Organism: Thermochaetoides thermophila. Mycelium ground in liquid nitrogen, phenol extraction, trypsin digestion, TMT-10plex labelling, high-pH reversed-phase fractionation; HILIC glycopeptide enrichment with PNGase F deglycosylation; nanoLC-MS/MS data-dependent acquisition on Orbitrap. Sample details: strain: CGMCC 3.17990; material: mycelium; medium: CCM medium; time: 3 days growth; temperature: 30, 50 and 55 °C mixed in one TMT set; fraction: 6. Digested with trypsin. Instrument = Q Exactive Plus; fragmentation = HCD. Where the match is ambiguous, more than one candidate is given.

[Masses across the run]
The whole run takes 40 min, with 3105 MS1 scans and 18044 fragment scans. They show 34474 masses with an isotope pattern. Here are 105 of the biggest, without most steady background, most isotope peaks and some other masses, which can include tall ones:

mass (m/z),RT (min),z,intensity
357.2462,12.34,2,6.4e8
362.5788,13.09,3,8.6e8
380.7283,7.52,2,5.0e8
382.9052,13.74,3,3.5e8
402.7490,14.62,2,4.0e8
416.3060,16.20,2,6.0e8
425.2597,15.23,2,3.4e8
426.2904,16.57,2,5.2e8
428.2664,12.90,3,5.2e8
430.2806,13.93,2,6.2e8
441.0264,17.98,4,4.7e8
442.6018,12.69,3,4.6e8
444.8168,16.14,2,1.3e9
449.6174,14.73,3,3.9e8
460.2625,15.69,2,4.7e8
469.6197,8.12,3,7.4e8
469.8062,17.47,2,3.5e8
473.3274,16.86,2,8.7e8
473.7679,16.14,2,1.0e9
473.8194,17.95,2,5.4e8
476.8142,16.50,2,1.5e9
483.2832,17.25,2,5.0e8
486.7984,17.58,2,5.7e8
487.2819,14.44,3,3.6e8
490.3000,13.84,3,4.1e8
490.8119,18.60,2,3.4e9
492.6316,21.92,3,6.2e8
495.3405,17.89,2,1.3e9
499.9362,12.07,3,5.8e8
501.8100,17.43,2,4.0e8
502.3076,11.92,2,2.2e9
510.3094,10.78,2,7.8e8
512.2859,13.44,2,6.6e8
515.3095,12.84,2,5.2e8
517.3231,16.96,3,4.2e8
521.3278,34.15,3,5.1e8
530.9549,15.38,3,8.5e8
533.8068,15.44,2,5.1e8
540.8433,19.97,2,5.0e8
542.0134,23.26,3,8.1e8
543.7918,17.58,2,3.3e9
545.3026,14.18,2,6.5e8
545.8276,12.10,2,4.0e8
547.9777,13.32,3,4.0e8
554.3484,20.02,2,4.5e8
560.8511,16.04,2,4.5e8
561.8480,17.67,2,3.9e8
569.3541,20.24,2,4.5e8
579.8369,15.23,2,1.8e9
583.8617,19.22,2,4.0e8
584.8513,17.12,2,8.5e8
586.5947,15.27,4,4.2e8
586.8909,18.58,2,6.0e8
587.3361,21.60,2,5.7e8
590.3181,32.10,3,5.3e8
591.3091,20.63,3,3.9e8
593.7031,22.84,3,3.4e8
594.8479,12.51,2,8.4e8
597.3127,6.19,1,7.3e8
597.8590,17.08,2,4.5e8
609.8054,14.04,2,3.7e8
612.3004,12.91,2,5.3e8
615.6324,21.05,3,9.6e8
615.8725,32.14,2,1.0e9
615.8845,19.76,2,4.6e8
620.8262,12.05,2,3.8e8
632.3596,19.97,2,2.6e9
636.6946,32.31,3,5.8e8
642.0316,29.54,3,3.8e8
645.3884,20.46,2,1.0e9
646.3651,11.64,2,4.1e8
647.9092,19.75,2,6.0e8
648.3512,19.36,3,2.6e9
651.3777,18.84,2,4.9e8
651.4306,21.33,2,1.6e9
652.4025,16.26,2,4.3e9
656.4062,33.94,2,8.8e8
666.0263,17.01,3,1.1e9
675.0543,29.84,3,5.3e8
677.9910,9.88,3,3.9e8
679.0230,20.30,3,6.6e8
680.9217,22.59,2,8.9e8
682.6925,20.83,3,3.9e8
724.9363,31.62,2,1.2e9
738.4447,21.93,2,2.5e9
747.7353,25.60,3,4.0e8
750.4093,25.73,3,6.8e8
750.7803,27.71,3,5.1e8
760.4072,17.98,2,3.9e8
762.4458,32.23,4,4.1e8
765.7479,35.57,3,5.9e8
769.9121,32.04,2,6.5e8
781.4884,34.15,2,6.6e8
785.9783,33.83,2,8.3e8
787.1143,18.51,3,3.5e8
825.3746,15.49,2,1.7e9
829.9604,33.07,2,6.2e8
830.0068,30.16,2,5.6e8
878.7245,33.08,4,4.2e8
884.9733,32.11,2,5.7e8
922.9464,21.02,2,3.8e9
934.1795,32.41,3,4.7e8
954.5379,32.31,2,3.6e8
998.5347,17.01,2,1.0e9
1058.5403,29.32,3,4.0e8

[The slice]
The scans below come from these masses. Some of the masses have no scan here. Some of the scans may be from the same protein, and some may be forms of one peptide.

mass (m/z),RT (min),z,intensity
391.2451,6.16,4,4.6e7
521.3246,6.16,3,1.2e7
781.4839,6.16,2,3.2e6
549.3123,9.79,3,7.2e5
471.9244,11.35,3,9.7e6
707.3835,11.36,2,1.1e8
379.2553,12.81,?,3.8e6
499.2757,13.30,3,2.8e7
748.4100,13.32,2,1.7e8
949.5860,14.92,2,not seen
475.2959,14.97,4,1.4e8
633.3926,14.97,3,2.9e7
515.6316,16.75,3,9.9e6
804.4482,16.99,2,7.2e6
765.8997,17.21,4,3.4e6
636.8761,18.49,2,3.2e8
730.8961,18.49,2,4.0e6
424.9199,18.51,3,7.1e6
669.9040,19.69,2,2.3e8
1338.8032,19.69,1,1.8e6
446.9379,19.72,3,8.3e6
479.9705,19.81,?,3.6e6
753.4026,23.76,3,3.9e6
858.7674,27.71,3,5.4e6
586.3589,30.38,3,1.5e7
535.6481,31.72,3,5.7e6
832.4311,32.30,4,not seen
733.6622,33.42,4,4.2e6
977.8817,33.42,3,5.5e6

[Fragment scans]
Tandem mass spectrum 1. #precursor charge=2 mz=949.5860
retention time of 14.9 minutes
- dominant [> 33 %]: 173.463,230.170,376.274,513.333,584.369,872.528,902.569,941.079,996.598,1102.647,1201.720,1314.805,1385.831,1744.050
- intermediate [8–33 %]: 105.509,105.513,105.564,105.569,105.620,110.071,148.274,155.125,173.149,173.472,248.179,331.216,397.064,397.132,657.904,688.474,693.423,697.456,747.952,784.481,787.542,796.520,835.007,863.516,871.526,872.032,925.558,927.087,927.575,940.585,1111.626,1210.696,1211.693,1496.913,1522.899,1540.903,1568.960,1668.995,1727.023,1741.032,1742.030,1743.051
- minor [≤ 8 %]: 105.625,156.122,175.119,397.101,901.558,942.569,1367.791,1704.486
Annotation:
376.274 → y1
513.333 → y2
584.369 → y3
697.456 → y4
796.520 → y5
925.558 → y6
996.598 → y7
1111.626 → y8
1210.696 → y9
784.481 → y10++
331.216 → b1
688.474 → b2
787.542 → b3
902.569 → b4
1102.647 → b6
1201.720 → b7
1314.805 → b8
657.904 → b8++
1385.831 → b9
693.423 → b9++
1522.899 → b10
940.585 → prec-H2O++
941.079 → prec-NH3++
110.071 → immonium H
230.170 → tag ion
1211.693 → y9 isotope
Leading candidate: (+229.16)-TK(+229.16)VDAEVIAHK(+229.16) - 0.99
Protein: Band 7 domain-containing protein (CTHT_0019930, G0S372, Chaetomium thermophilum)

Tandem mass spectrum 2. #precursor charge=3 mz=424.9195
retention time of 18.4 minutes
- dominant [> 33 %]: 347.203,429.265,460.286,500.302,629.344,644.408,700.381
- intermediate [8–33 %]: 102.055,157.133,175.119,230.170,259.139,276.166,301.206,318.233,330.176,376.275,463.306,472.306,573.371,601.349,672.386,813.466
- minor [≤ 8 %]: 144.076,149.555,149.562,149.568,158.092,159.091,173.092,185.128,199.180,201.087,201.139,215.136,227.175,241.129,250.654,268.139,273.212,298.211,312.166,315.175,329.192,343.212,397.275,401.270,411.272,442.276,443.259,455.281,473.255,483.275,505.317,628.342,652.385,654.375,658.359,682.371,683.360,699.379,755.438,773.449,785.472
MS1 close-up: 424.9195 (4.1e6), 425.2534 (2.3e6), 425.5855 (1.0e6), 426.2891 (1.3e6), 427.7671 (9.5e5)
Annotation:
175.119 → y1
276.166 → y2
347.203 → y3
460.286 → y4
573.371 → y5
644.408 → y6
773.449 → y7
301.206 → b1
429.265 → b2
500.302 → b3
629.344 → b4
700.381 → b5
813.466 → b6
158.092 → y1-NH3
259.139 → y2-NH3
329.192 → y3-H2O
330.176 → y3-NH3
442.276 → y4-H2O
443.259 → y4-NH3
755.438 → y7-H2O
483.275 → b3-NH3
682.371 → b5-H2O
683.360 → b5-NH3
273.212 → a1
401.270 → a2
472.306 → a3
601.349 → a4
672.386 → a5
785.472 → a6
157.133 → AI-CO internal
173.092 → AT internal
185.128 → AI internal
199.180 → IL-CO internal
201.087 → AE internal
227.175 → IL internal
298.211 → AIL internal
102.055 → immonium E
230.170 → tag ion
Leading candidate: (+229.16)-AQAEAILATR - 0.99
Protein: Band 7 domain-containing protein (CTHT_0019930, G0S372, Chaetomium thermophilum)

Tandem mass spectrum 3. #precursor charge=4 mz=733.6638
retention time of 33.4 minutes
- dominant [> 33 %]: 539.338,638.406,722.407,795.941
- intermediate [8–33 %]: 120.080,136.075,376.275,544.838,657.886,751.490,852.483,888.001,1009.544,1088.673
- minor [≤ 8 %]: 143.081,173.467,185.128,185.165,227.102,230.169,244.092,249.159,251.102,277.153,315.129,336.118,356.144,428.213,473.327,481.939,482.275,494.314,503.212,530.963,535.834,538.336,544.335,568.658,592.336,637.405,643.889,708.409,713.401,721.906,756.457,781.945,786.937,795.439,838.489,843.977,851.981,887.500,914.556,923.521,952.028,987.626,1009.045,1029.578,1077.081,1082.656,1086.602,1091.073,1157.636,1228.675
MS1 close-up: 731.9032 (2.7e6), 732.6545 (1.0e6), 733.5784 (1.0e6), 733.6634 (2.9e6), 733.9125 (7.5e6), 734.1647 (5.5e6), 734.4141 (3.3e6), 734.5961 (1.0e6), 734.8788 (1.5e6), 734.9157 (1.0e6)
Annotation:
376.275 → y1
539.338 → y2
638.406 → y3
751.490 → y4
914.556 → y5
1029.578 → y6
1086.602 → y7
1157.636 → y8
1228.675 → y9
987.626 → b5
494.314 → b5++
1088.673 → b6
544.838 → b6++
657.886 → b8++
722.407 → b9++
795.941 → b10++
852.483 → b11++
888.001 → b12++
923.521 → b13++
952.028 → b14++
1009.544 → b15++
1091.073 → b16++
535.834 → b6-H2O++
713.401 → b9-H2O++
786.937 → b10-H2O++
843.977 → b11-NH3++
143.081 → AA internal
185.128 → LA internal
227.102 → PE internal
244.092 → AGD internal
249.159 → YL-CO internal
277.153 → YL internal
315.129 → AAGD internal
336.118 → GDY internal
356.144 → PEE internal
503.212 → PEEF internal
120.080 → immonium F
136.075 → immonium Y
230.169 → tag ion
Leading candidate: (+229.16)-K(+229.16)TGEITPEEFLAAGDYLVYK(+229.16) - 0.99
Protein: Autophagy-related protein 3 (CTHT_0011910, G0S107, Chaetomium thermophilum)

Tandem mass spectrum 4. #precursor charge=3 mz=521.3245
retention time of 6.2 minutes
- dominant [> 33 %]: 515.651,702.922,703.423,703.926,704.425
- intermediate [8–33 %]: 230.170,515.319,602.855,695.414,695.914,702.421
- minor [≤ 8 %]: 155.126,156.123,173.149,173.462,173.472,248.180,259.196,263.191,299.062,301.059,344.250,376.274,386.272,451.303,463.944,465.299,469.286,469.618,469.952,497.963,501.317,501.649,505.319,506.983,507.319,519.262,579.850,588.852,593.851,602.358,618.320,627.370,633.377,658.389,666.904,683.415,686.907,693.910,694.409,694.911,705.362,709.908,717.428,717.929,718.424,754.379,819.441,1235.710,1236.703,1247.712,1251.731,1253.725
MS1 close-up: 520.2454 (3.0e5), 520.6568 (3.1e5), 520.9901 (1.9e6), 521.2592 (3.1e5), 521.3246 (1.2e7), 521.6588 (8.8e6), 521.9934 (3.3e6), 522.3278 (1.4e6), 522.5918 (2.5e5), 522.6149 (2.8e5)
Annotation:
376.274 → y1
505.319 → y2
633.377 → y3
819.441 → y5
588.852 → y6++
386.272 → b1
465.299 → b4++
593.851 → b6++
579.850 → y6-H2O++
515.319 → prec-H2O+++
515.651 → prec-NH3+++
230.170 → tag ion
Leading candidate: (+229.16)-RK(+229.16)GEQEK(+229.16) - 0.99
Protein: Band 7 domain-containing protein (CTHT_0019930, G0S372, Chaetomium thermophilum)

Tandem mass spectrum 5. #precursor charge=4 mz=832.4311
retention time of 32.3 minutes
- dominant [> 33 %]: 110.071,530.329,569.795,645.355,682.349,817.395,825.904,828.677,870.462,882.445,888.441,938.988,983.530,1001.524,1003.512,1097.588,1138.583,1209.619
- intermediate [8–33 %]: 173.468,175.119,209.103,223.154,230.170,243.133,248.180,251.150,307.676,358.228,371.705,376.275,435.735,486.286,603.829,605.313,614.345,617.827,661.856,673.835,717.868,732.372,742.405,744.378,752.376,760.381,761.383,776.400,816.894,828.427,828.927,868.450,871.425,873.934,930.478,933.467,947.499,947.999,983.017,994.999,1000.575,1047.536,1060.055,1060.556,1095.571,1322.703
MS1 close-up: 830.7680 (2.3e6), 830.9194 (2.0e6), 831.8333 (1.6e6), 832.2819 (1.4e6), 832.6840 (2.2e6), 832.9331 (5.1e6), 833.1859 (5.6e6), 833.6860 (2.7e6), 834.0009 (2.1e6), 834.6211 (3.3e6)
Annotation: no ion series assigned
Leading candidate: unknown

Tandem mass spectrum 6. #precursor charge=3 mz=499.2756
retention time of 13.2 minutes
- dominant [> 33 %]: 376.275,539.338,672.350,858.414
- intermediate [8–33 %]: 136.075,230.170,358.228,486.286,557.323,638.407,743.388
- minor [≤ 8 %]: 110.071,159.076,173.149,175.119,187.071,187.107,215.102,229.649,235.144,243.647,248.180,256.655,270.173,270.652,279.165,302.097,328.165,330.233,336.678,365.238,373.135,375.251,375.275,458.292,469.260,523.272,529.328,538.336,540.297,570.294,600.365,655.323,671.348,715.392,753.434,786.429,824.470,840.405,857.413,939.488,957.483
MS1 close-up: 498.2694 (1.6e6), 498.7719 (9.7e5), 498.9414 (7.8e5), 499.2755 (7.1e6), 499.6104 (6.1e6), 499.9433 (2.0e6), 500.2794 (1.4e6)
Annotation:
376.275 → y1
539.338 → y2
270.173 → y2++
638.407 → y3
753.434 → y4
824.470 → y5
939.488 → y6
358.228 → b1
486.286 → b2
557.323 → b3
672.350 → b4
743.388 → b5
858.414 → b6
957.483 → b7
469.260 → b2-NH3
540.297 → b3-NH3
655.323 → b4-NH3
840.405 → b6-H2O
330.233 → a1
458.292 → a2
529.328 → a3
715.392 → a5
159.076 → AD-CO internal
187.071 → AD internal
187.107 → DV-CO internal
215.102 → DV internal
302.097 → DAD internal
373.135 → ADAD internal
136.075 → immonium Y
230.170 → tag ion
Leading candidate: (+229.16)-QQADADVYK(+229.16) - 0.99
Protein: Band 7 domain-containing protein (CTHT_0019930, G0S372, Chaetomium thermophilum)

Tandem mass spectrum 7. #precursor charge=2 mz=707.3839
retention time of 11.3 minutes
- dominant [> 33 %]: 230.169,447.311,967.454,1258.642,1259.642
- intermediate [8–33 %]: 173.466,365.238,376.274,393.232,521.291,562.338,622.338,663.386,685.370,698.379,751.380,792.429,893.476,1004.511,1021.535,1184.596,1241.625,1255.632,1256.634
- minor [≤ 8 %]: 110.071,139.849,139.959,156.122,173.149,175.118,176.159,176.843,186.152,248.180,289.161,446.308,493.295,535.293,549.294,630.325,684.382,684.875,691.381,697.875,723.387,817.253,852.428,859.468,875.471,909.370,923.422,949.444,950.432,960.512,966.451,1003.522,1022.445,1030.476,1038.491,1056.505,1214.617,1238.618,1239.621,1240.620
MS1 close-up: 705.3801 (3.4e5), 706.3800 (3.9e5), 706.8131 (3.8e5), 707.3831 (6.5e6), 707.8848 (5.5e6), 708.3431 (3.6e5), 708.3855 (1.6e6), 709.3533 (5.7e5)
Annotation:
376.274 → y1
447.311 → y2
562.338 → y3
663.386 → y4
792.429 → y5
893.476 → y6
1021.535 → y7
393.232 → b1
521.291 → b2
622.338 → b3
751.380 → b4
852.428 → b5
967.454 → b6
1038.491 → b7
875.471 → y6-H2O
1003.522 → y7-H2O
1004.511 → y7-NH3
949.444 → b6-H2O
950.432 → b6-NH3
365.238 → a1
493.295 → a2
723.387 → a4
698.379 → prec-H2O++
230.169 → tag ion
Leading candidate: (+229.16)-YQTETDAK(+229.16) - 0.99
Protein: Band 7 domain-containing protein (CTHT_0019930, G0S372, Chaetomium thermophilum)

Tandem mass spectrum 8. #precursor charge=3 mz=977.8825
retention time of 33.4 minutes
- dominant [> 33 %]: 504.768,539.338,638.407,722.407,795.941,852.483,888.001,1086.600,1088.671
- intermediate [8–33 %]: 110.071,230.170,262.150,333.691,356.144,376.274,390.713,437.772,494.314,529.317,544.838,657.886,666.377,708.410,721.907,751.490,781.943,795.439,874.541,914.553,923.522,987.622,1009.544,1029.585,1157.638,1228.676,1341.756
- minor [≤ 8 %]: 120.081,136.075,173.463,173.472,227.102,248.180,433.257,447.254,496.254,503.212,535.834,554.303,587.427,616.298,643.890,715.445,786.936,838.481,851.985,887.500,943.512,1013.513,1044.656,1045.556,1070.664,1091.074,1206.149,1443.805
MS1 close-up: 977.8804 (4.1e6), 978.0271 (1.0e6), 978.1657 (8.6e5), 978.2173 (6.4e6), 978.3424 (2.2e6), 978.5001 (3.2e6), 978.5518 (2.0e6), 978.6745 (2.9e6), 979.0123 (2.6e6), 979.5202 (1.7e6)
The same neutral mass as scan 3, at another charge and at about the same time. Shared peaks include that scan's y2, y3, y4, y5, y6, y7, y8 and y9.
Annotation:
376.274 → y1
539.338 → y2
638.407 → y3
751.490 → y4
914.553 → y5
1029.585 → y6
1086.600 → y7
1157.638 → y8
1228.676 → y9
1341.756 → y10
587.427 → b1
874.541 → b4
437.772 → b4++
987.622 → b5
494.314 → b5++
1088.671 → b6
544.838 → b6++
657.886 → b8++
1443.805 → b9
722.407 → b9++
795.941 → b10++
852.483 → b11++
888.001 → b12++
923.522 → b13++
1009.544 → b15++
1091.074 → b16++
1070.664 → b6-H2O
535.834 → b6-H2O++
786.936 → b10-H2O++
943.512 → b14-NH3++
227.102 → PE internal
356.144 → PEE internal
503.212 → PEEF internal
616.298 → PEEFL internal
120.081 → immonium F
136.075 → immonium Y
230.170 → tag ion
Leading candidate: (+229.16)-K(+229.16)TGEITPEEFLAAGDYLVYK(+229.16) - 0.99
Protein: Autophagy-related protein 3 (CTHT_0011910, G0S107, Chaetomium thermophilum)

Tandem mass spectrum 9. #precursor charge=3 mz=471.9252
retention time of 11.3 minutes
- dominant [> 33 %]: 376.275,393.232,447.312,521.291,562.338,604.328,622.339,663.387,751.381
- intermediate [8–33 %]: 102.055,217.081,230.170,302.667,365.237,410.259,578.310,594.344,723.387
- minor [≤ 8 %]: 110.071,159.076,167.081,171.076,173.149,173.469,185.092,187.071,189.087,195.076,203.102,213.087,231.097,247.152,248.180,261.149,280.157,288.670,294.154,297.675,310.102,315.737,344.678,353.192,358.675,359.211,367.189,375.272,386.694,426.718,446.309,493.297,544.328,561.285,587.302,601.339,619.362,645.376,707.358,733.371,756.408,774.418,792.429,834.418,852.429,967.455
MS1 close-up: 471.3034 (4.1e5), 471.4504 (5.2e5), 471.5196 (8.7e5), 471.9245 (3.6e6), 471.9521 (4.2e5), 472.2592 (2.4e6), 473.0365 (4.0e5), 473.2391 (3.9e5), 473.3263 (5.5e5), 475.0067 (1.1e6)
The same neutral mass as scan 7, at another charge and at about the same time. The peaks in common include that scan's b4, b5, b6, y1, y2, y3, y4 and y5.
Annotation:
376.275 → y1
447.312 → y2
562.338 → y3
663.387 → y4
792.429 → y5
393.232 → b1
521.291 → b2
622.339 → b3
751.381 → b4
852.429 → b5
967.455 → b6
544.328 → y3-H2O
645.376 → y4-H2O
774.418 → y5-H2O
604.328 → b3-H2O
733.371 → b4-H2O
834.418 → b5-H2O
365.237 → a1
493.297 → a2
594.344 → a3
723.387 → a4
159.076 → DA-CO internal
187.071 → DA internal
189.087 → TD-CO internal
203.102 → TE-CO internal
213.087 → TE-H2O internal
217.081 → TD internal
231.097 → TE internal
102.055 → immonium E
230.170 → tag ion
Leading candidate: (+229.16)-YQTETDAK(+229.16) - 0.99
Protein: Band 7 domain-containing protein (CTHT_0019930, G0S372, Chaetomium thermophilum)

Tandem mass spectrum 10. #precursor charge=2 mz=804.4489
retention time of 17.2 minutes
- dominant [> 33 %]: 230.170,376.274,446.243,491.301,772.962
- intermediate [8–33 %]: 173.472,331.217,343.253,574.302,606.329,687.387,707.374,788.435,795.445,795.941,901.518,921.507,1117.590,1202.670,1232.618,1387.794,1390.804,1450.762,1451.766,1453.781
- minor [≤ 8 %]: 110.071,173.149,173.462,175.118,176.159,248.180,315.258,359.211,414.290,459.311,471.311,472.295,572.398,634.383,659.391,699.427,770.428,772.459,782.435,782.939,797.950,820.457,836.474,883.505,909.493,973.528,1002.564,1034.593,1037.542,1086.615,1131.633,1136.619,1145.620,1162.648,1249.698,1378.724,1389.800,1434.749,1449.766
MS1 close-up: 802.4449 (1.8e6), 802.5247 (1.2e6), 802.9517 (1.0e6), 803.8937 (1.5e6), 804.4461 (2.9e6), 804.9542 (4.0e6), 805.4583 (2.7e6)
Annotation:
175.118 → y1
909.493 → y7
1037.542 → y8
1136.619 → y9
1249.698 → y10
359.211 → b1
472.295 → b2
699.427 → b4
836.474 → b5
446.243 → y7-H2O++
331.217 → a1
795.445 → prec-H2O++
795.941 → prec-NH3++
110.071 → immonium H
230.170 → tag ion
Leading candidate: (+229.16)-EIVQHINEQLR - 0.45
Protein: Histone deacetylase (CTHT_0053770, G0SBJ2, Chaetomium thermophilum), if the peptide is right

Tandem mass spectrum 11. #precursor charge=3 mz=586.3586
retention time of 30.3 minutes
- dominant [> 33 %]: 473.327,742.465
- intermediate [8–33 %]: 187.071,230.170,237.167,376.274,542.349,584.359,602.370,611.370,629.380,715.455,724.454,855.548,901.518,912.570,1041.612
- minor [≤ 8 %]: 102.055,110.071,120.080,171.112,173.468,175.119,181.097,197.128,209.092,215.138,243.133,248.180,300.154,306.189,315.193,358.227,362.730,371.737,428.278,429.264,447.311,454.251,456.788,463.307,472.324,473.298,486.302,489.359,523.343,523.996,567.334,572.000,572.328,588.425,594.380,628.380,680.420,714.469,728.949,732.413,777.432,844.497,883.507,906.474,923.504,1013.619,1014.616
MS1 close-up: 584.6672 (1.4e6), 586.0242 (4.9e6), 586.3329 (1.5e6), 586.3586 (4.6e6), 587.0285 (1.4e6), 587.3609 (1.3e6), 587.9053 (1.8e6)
Annotation: no ion series assigned
Leading candidate: unidentified
A peptide near this m/z would explain some peaks: (+229.16)-QALSLIGEIEPK(+229.16) [z=3] - y1 376.274, b2 429.264, y2 473.327, b3 542.349, y3 602.370, b4 629.380, y4 715.455, b5 742.465, y5 844.497, b6 855.548, y6 901.518, b7 912.570, b8 1041.612

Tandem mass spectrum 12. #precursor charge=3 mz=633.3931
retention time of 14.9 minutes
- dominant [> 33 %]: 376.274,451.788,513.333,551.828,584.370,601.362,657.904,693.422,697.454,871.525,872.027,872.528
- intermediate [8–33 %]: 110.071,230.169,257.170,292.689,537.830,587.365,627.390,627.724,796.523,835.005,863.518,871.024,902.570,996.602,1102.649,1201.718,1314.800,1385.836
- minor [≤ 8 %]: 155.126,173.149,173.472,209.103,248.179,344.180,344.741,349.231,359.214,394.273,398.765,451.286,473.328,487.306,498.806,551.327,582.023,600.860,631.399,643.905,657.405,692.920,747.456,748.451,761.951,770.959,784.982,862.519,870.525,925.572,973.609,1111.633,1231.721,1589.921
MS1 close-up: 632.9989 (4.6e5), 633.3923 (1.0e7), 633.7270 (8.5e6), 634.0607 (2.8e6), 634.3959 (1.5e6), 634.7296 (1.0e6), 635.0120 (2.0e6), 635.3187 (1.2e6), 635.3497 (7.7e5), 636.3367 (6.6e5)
Same neutral mass as scan 1, in a different charge state and at about the same time. Shared peaks include that scan's y1, y2, y3, y4, y5, y6, y7 and y8.
Annotation:
376.274 → y1
513.333 → y2
257.170 → y2++
584.370 → y3
292.689 → y3++
697.454 → y4
349.231 → y4++
796.523 → y5
398.765 → y5++
925.572 → y6
996.602 → y7
498.806 → y7++
1111.633 → y8
344.741 → b2++
394.273 → b3++
902.570 → b4
451.788 → b4++
973.609 → b5
487.306 → b5++
1102.649 → b6
551.828 → b6++
1201.718 → b7
601.362 → b7++
1314.800 → b8
657.904 → b8++
1385.836 → b9
693.422 → b9++
761.951 → b10++
627.390 → prec-H2O+++
209.103 → AH internal
110.071 → immonium H
230.169 → tag ion
627.724 → prec-H2O+++ isotope
Leading candidate: (+229.16)-TK(+229.16)VDAEVIAHK(+229.16) - 0.99
Protein: Band 7 domain-containing protein (CTHT_0019930, G0S372, Chaetomium thermophilum)

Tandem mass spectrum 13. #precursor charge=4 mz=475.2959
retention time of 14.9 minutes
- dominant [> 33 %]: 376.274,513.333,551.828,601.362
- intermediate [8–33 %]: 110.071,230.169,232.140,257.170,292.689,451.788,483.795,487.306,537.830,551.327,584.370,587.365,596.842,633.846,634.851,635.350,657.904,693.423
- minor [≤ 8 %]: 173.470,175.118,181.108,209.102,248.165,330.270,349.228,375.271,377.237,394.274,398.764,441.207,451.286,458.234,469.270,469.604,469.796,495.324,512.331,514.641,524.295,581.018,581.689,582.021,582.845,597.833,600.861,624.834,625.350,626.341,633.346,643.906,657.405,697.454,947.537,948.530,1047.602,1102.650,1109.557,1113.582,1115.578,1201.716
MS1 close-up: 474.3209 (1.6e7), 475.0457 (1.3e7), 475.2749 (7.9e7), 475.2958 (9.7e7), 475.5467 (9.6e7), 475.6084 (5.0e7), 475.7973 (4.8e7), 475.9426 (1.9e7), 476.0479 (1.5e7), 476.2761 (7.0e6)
The same neutral mass as scan 1, at another charge and at about the same time. Shared peaks include that scan's b6, b7, b8++, b9++, y1, y2, y3 and y4.
Annotation:
376.274 → y1
513.333 → y2
257.170 → y2++
584.370 → y3
292.689 → y3++
697.454 → y4
349.228 → y4++
398.764 → y5++
394.274 → b3++
451.788 → b4++
487.306 → b5++
1102.650 → b6
551.828 → b6++
1201.716 → b7
601.362 → b7++
657.904 → b8++
693.423 → b9++
495.324 → y2-H2O
596.842 → y9-H2O++
181.108 → AH-CO internal
209.102 → AH internal
110.071 → immonium H
230.169 → tag ion
Leading candidate: (+229.16)-TK(+229.16)VDAEVIAHK(+229.16) - 0.99
Protein: Band 7 domain-containing protein (CTHT_0019930, G0S372, Chaetomium thermophilum)

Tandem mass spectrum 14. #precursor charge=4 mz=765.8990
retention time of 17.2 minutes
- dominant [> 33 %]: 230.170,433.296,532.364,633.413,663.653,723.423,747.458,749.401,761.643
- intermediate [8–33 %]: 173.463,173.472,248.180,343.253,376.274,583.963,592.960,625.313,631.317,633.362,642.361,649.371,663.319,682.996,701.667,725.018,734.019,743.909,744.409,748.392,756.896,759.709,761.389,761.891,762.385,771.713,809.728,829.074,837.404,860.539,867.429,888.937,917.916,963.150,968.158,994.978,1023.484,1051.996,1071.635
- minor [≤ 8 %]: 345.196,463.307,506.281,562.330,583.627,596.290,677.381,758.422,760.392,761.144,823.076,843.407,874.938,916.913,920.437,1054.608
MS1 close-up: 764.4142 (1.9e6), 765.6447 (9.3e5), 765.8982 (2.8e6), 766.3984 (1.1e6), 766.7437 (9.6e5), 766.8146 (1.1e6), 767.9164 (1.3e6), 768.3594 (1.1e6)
Annotation: no ion series assigned
Leading candidate: no reliable match

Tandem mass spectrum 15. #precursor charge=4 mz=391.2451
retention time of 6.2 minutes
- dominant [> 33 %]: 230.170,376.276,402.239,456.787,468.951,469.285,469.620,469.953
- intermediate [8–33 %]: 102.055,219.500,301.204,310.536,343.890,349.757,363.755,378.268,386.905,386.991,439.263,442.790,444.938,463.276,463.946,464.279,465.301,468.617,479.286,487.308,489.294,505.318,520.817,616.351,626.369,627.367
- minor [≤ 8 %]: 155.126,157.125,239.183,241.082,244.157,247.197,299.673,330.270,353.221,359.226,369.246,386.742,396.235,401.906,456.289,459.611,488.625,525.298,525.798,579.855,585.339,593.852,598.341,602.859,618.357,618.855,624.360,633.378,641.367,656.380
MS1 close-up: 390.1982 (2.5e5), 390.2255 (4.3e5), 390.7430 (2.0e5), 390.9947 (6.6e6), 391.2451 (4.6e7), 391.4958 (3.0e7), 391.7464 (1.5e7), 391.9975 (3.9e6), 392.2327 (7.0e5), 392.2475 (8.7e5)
Same neutral mass as scan 4, at another charge and at about the same time. Recurring here: that scan's b4++, b6++, y1, y2 and y3.
Annotation:
376.276 → y1
505.318 → y2
633.378 → y3
465.301 → b4++
310.536 → b4+++
353.221 → b5+++
593.852 → b6++
396.235 → b6+++
487.308 → y2-H2O
244.157 → y2-H2O++
616.351 → y3-NH3
363.755 → b2-NH3++
456.787 → b4-NH3++
520.817 → b5-NH3++
585.339 → b6-NH3++
386.742 → prec-H2O++++
386.991 → prec-NH3++++
102.055 → immonium E
230.170 → tag ion
Leading candidate: (+229.16)-RK(+229.16)GEQEK(+229.16) - 0.90
Protein: Band 7 domain-containing protein (CTHT_0019930, G0S372, Chaetomium thermophilum)

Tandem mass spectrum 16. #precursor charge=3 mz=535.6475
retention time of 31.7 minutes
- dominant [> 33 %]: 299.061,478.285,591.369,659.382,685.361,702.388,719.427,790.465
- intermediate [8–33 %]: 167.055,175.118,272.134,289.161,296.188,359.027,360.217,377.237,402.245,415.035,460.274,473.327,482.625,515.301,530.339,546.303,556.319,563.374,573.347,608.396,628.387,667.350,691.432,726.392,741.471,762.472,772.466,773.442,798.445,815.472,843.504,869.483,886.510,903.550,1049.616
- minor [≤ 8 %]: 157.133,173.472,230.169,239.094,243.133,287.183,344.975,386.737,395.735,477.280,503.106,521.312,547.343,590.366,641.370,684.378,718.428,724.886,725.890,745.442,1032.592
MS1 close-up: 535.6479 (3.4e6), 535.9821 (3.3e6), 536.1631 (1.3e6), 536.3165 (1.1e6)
Annotation: no ion series assigned
Leading candidate: no confident match

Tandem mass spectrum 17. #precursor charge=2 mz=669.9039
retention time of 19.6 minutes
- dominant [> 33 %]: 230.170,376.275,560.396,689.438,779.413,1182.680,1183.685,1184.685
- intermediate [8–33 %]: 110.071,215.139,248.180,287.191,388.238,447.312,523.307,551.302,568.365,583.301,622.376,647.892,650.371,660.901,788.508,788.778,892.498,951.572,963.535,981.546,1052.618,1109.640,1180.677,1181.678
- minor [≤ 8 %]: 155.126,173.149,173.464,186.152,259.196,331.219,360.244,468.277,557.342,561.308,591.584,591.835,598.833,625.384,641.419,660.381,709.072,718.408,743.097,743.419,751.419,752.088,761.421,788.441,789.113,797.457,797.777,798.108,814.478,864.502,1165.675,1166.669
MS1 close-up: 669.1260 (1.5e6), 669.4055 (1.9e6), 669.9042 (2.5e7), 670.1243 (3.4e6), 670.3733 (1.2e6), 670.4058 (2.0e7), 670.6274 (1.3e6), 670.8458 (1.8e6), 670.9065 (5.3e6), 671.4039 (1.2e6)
Annotation:
376.275 → y1
447.312 → y2
560.396 → y3
689.438 → y4
788.508 → y5
951.572 → y6
1052.618 → y7
287.191 → b1
388.238 → b2
551.302 → b3
650.371 → b4
779.413 → b5
892.498 → b6
963.535 → b7
259.196 → a1
360.244 → a2
523.307 → a3
622.376 → a4
751.419 → a5
864.502 → a6
660.901 → prec-H2O++
230.170 → tag ion
Leading candidate: (+229.16)-GTYVELAK(+229.16) - 0.99
Protein: Band 7 domain-containing protein (CTHT_0019930, G0S372, Chaetomium thermophilum)

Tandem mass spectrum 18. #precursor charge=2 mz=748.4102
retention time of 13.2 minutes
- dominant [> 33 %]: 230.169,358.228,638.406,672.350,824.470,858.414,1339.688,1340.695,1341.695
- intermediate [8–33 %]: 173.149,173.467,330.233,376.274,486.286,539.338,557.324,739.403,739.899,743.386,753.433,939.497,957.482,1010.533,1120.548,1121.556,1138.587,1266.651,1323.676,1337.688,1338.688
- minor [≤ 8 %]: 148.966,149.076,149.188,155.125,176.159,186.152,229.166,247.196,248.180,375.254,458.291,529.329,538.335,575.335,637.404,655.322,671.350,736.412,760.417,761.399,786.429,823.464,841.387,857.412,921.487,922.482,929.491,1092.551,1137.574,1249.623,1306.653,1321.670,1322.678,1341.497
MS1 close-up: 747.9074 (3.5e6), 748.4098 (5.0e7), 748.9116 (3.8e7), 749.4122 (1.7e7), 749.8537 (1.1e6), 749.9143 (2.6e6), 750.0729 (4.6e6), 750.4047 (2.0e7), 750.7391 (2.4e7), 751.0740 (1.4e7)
Same neutral mass as scan 6, at another charge and at about the same time. Recurring here: that scan's b6, b7, y1, y2, y3, y4, y5 and y6.
Annotation:
376.274 → y1
539.338 → y2
638.406 → y3
753.433 → y4
824.470 → y5
939.497 → y6
1010.533 → y7
1138.587 → y8
358.228 → b1
486.286 → b2
557.324 → b3
672.350 → b4
743.386 → b5
858.414 → b6
957.482 → b7
1120.548 → b8
736.412 → y4-NH3
921.487 → y6-H2O
1121.556 → y8-NH3
655.322 → b4-NH3
841.387 → b6-NH3
330.233 → a1
458.291 → a2
529.329 → a3
929.491 → a7
1092.551 → a8
739.403 → prec-H2O++
739.899 → prec-NH3++
230.169 → tag ion
922.482 → y6-H2O isotope
Leading candidate: (+229.16)-QQADADVYK(+229.16) - 0.99
Protein: Band 7 domain-containing protein (CTHT_0019930, G0S372, Chaetomium thermophilum)

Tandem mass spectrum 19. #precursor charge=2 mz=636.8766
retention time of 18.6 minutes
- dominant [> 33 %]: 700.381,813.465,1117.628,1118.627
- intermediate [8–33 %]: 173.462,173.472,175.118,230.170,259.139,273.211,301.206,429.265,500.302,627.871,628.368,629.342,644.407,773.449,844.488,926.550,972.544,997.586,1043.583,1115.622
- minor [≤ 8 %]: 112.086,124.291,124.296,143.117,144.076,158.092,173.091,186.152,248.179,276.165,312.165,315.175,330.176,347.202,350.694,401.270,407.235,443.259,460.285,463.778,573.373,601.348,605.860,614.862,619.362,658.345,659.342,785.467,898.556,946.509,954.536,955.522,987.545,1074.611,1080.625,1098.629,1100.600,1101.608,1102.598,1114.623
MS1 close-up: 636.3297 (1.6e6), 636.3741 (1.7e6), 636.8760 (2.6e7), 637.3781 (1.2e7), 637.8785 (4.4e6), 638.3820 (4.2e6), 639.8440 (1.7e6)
The same neutral mass as scan 2, at another charge and at about the same time. Recurring here: that scan's b6, y1, y2, y3, y4, y5, y6 and y7.
Annotation:
175.118 → y1
276.165 → y2
347.202 → y3
460.285 → y4
573.373 → y5
644.407 → y6
773.449 → y7
844.488 → y8
972.544 → y9
301.206 → b1
429.265 → b2
500.302 → b3
629.342 → b4
700.381 → b5
813.465 → b6
926.550 → b7
997.586 → b8
1098.629 → b9
158.092 → y1-NH3
259.139 → y2-NH3
330.176 → y3-NH3
443.259 → y4-NH3
954.536 → y9-H2O
955.522 → y9-NH3
1080.625 → b9-H2O
273.211 → a1
401.270 → a2
601.348 → a4
785.467 → a6
898.556 → a7
627.871 → prec-H2O++
628.368 → prec-NH3++
173.091 → AT internal
112.086 → immonium R-NH3
230.170 → tag ion
Leading candidate: (+229.16)-AQAEAILATR - 0.99
Protein: Band 7 domain-containing protein (CTHT_0019930, G0S372, Chaetomium thermophilum)

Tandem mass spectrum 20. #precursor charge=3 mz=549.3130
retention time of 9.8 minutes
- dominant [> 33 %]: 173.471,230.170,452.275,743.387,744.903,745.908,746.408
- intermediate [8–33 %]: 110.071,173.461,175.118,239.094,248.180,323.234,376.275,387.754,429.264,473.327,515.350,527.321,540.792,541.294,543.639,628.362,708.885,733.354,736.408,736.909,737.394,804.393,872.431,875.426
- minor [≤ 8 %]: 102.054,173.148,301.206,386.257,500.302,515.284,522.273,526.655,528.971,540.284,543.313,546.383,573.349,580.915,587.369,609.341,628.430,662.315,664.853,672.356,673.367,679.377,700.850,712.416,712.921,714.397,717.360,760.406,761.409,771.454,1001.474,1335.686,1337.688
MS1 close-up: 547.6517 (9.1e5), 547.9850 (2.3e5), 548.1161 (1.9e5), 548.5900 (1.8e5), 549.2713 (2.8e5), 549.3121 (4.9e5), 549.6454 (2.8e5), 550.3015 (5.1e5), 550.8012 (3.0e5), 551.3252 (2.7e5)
Annotation:
175.118 → y1
323.234 → y3++
387.754 → y4++
452.275 → y5++
609.341 → y8++
673.367 → y9++
301.206 → b1
429.264 → b2
500.302 → b3
628.362 → b4
743.387 → b5
872.431 → b6
1001.474 → b7
736.408 → b9++
515.350 → y2-NH3
628.430 → y3-NH3
664.853 → y9-NH3++
543.313 → prec-H2O+++
543.639 → prec-NH3+++
102.054 → immonium E
230.170 → tag ion
736.909 → b9++ isotope
Leading candidate: (+229.16)-AQAQDEELK(+229.16)R - 0.99
Protein: Band 7 domain-containing protein (CTHT_0019930, G0S372, Chaetomium thermophilum)

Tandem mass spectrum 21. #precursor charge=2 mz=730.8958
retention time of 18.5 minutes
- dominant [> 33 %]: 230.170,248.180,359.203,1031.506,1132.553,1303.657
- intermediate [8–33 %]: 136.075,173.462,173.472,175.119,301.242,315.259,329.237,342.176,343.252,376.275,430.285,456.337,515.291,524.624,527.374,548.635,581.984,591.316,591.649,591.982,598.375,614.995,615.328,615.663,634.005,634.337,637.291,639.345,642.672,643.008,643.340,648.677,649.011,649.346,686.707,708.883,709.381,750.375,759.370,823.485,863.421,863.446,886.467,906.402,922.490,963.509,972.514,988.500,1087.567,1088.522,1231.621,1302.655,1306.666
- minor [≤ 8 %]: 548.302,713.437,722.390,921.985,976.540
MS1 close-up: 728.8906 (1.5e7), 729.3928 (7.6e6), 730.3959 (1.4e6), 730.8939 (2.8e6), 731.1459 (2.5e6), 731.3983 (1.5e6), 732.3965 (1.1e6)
Annotation: no ion series assigned
Leading candidate: none found

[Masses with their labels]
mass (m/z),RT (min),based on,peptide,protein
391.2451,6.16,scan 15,(+229.16)-RK(+229.16)GEQEK(+229.16),Band 7 domain-containing protein (G0S372)
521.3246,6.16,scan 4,(+229.16)-RK(+229.16)GEQEK(+229.16),Band 7 domain-containing protein (G0S372)
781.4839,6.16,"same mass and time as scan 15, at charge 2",(+229.16)-RK(+229.16)GEQEK(+229.16),Band 7 domain-containing protein (G0S372)
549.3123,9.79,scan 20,(+229.16)-AQAQDEELK(+229.16)R,Band 7 domain-containing protein (G0S372)
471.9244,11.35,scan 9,(+229.16)-YQTETDAK(+229.16),Band 7 domain-containing protein (G0S372)
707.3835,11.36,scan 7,(+229.16)-YQTETDAK(+229.16),Band 7 domain-containing protein (G0S372)
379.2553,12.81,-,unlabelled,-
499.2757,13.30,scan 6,(+229.16)-QQADADVYK(+229.16),Band 7 domain-containing protein (G0S372)
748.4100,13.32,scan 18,(+229.16)-QQADADVYK(+229.16),Band 7 domain-containing protein (G0S372)
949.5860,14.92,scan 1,(+229.16)-TK(+229.16)VDAEVIAHK(+229.16),Band 7 domain-containing protein (G0S372)
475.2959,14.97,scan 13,(+229.16)-TK(+229.16)VDAEVIAHK(+229.16),Band 7 domain-containing protein (G0S372)
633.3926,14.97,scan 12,(+229.16)-TK(+229.16)VDAEVIAHK(+229.16),Band 7 domain-containing protein (G0S372)
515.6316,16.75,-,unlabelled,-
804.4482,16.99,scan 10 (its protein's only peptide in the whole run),(+229.16)-EIVQHINEQLR (only a guess),"Histone deacetylase (G0SBJ2), if the peptide is right (rests on one peptide)"
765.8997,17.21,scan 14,unlabelled,-
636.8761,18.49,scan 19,(+229.16)-AQAEAILATR,Band 7 domain-containing protein (G0S372)
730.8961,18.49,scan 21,unlabelled,-
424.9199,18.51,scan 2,(+229.16)-AQAEAILATR,Band 7 domain-containing protein (G0S372)
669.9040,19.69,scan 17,(+229.16)-GTYVELAK(+229.16),Band 7 domain-containing protein (G0S372)
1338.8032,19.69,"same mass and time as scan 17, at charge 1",(+229.16)-GTYVELAK(+229.16),Band 7 domain-containing protein (G0S372)
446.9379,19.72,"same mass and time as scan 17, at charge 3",(+229.16)-GTYVELAK(+229.16),Band 7 domain-containing protein (G0S372)
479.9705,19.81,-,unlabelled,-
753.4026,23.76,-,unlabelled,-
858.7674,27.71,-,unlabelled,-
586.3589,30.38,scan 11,unlabelled,-
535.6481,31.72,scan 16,unlabelled,-
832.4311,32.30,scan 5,unlabelled,-
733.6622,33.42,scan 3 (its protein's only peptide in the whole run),(+229.16)-K(+229.16)TGEITPEEFLAAGDYLVYK(+229.16),Autophagy-related protein 3 (G0S107) (rests on one peptide)
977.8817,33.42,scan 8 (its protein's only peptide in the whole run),(+229.16)-K(+229.16)TGEITPEEFLAAGDYLVYK(+229.16),Autophagy-related protein 3 (G0S107) (rests on one peptide)

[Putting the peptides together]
- Scans 1, 2, 4, 6, 7, 9, 12, 13, 15, 17, 18, 19 and 20: 7 peptides of Band 7 domain-containing protein (CTHT_0019930, G0S372, Chaetomium thermophilum). These scans cover residues 237-243, 275-284, 303-312, 374-384, 394-401, 409-417 and 487-494 of its 582 residues.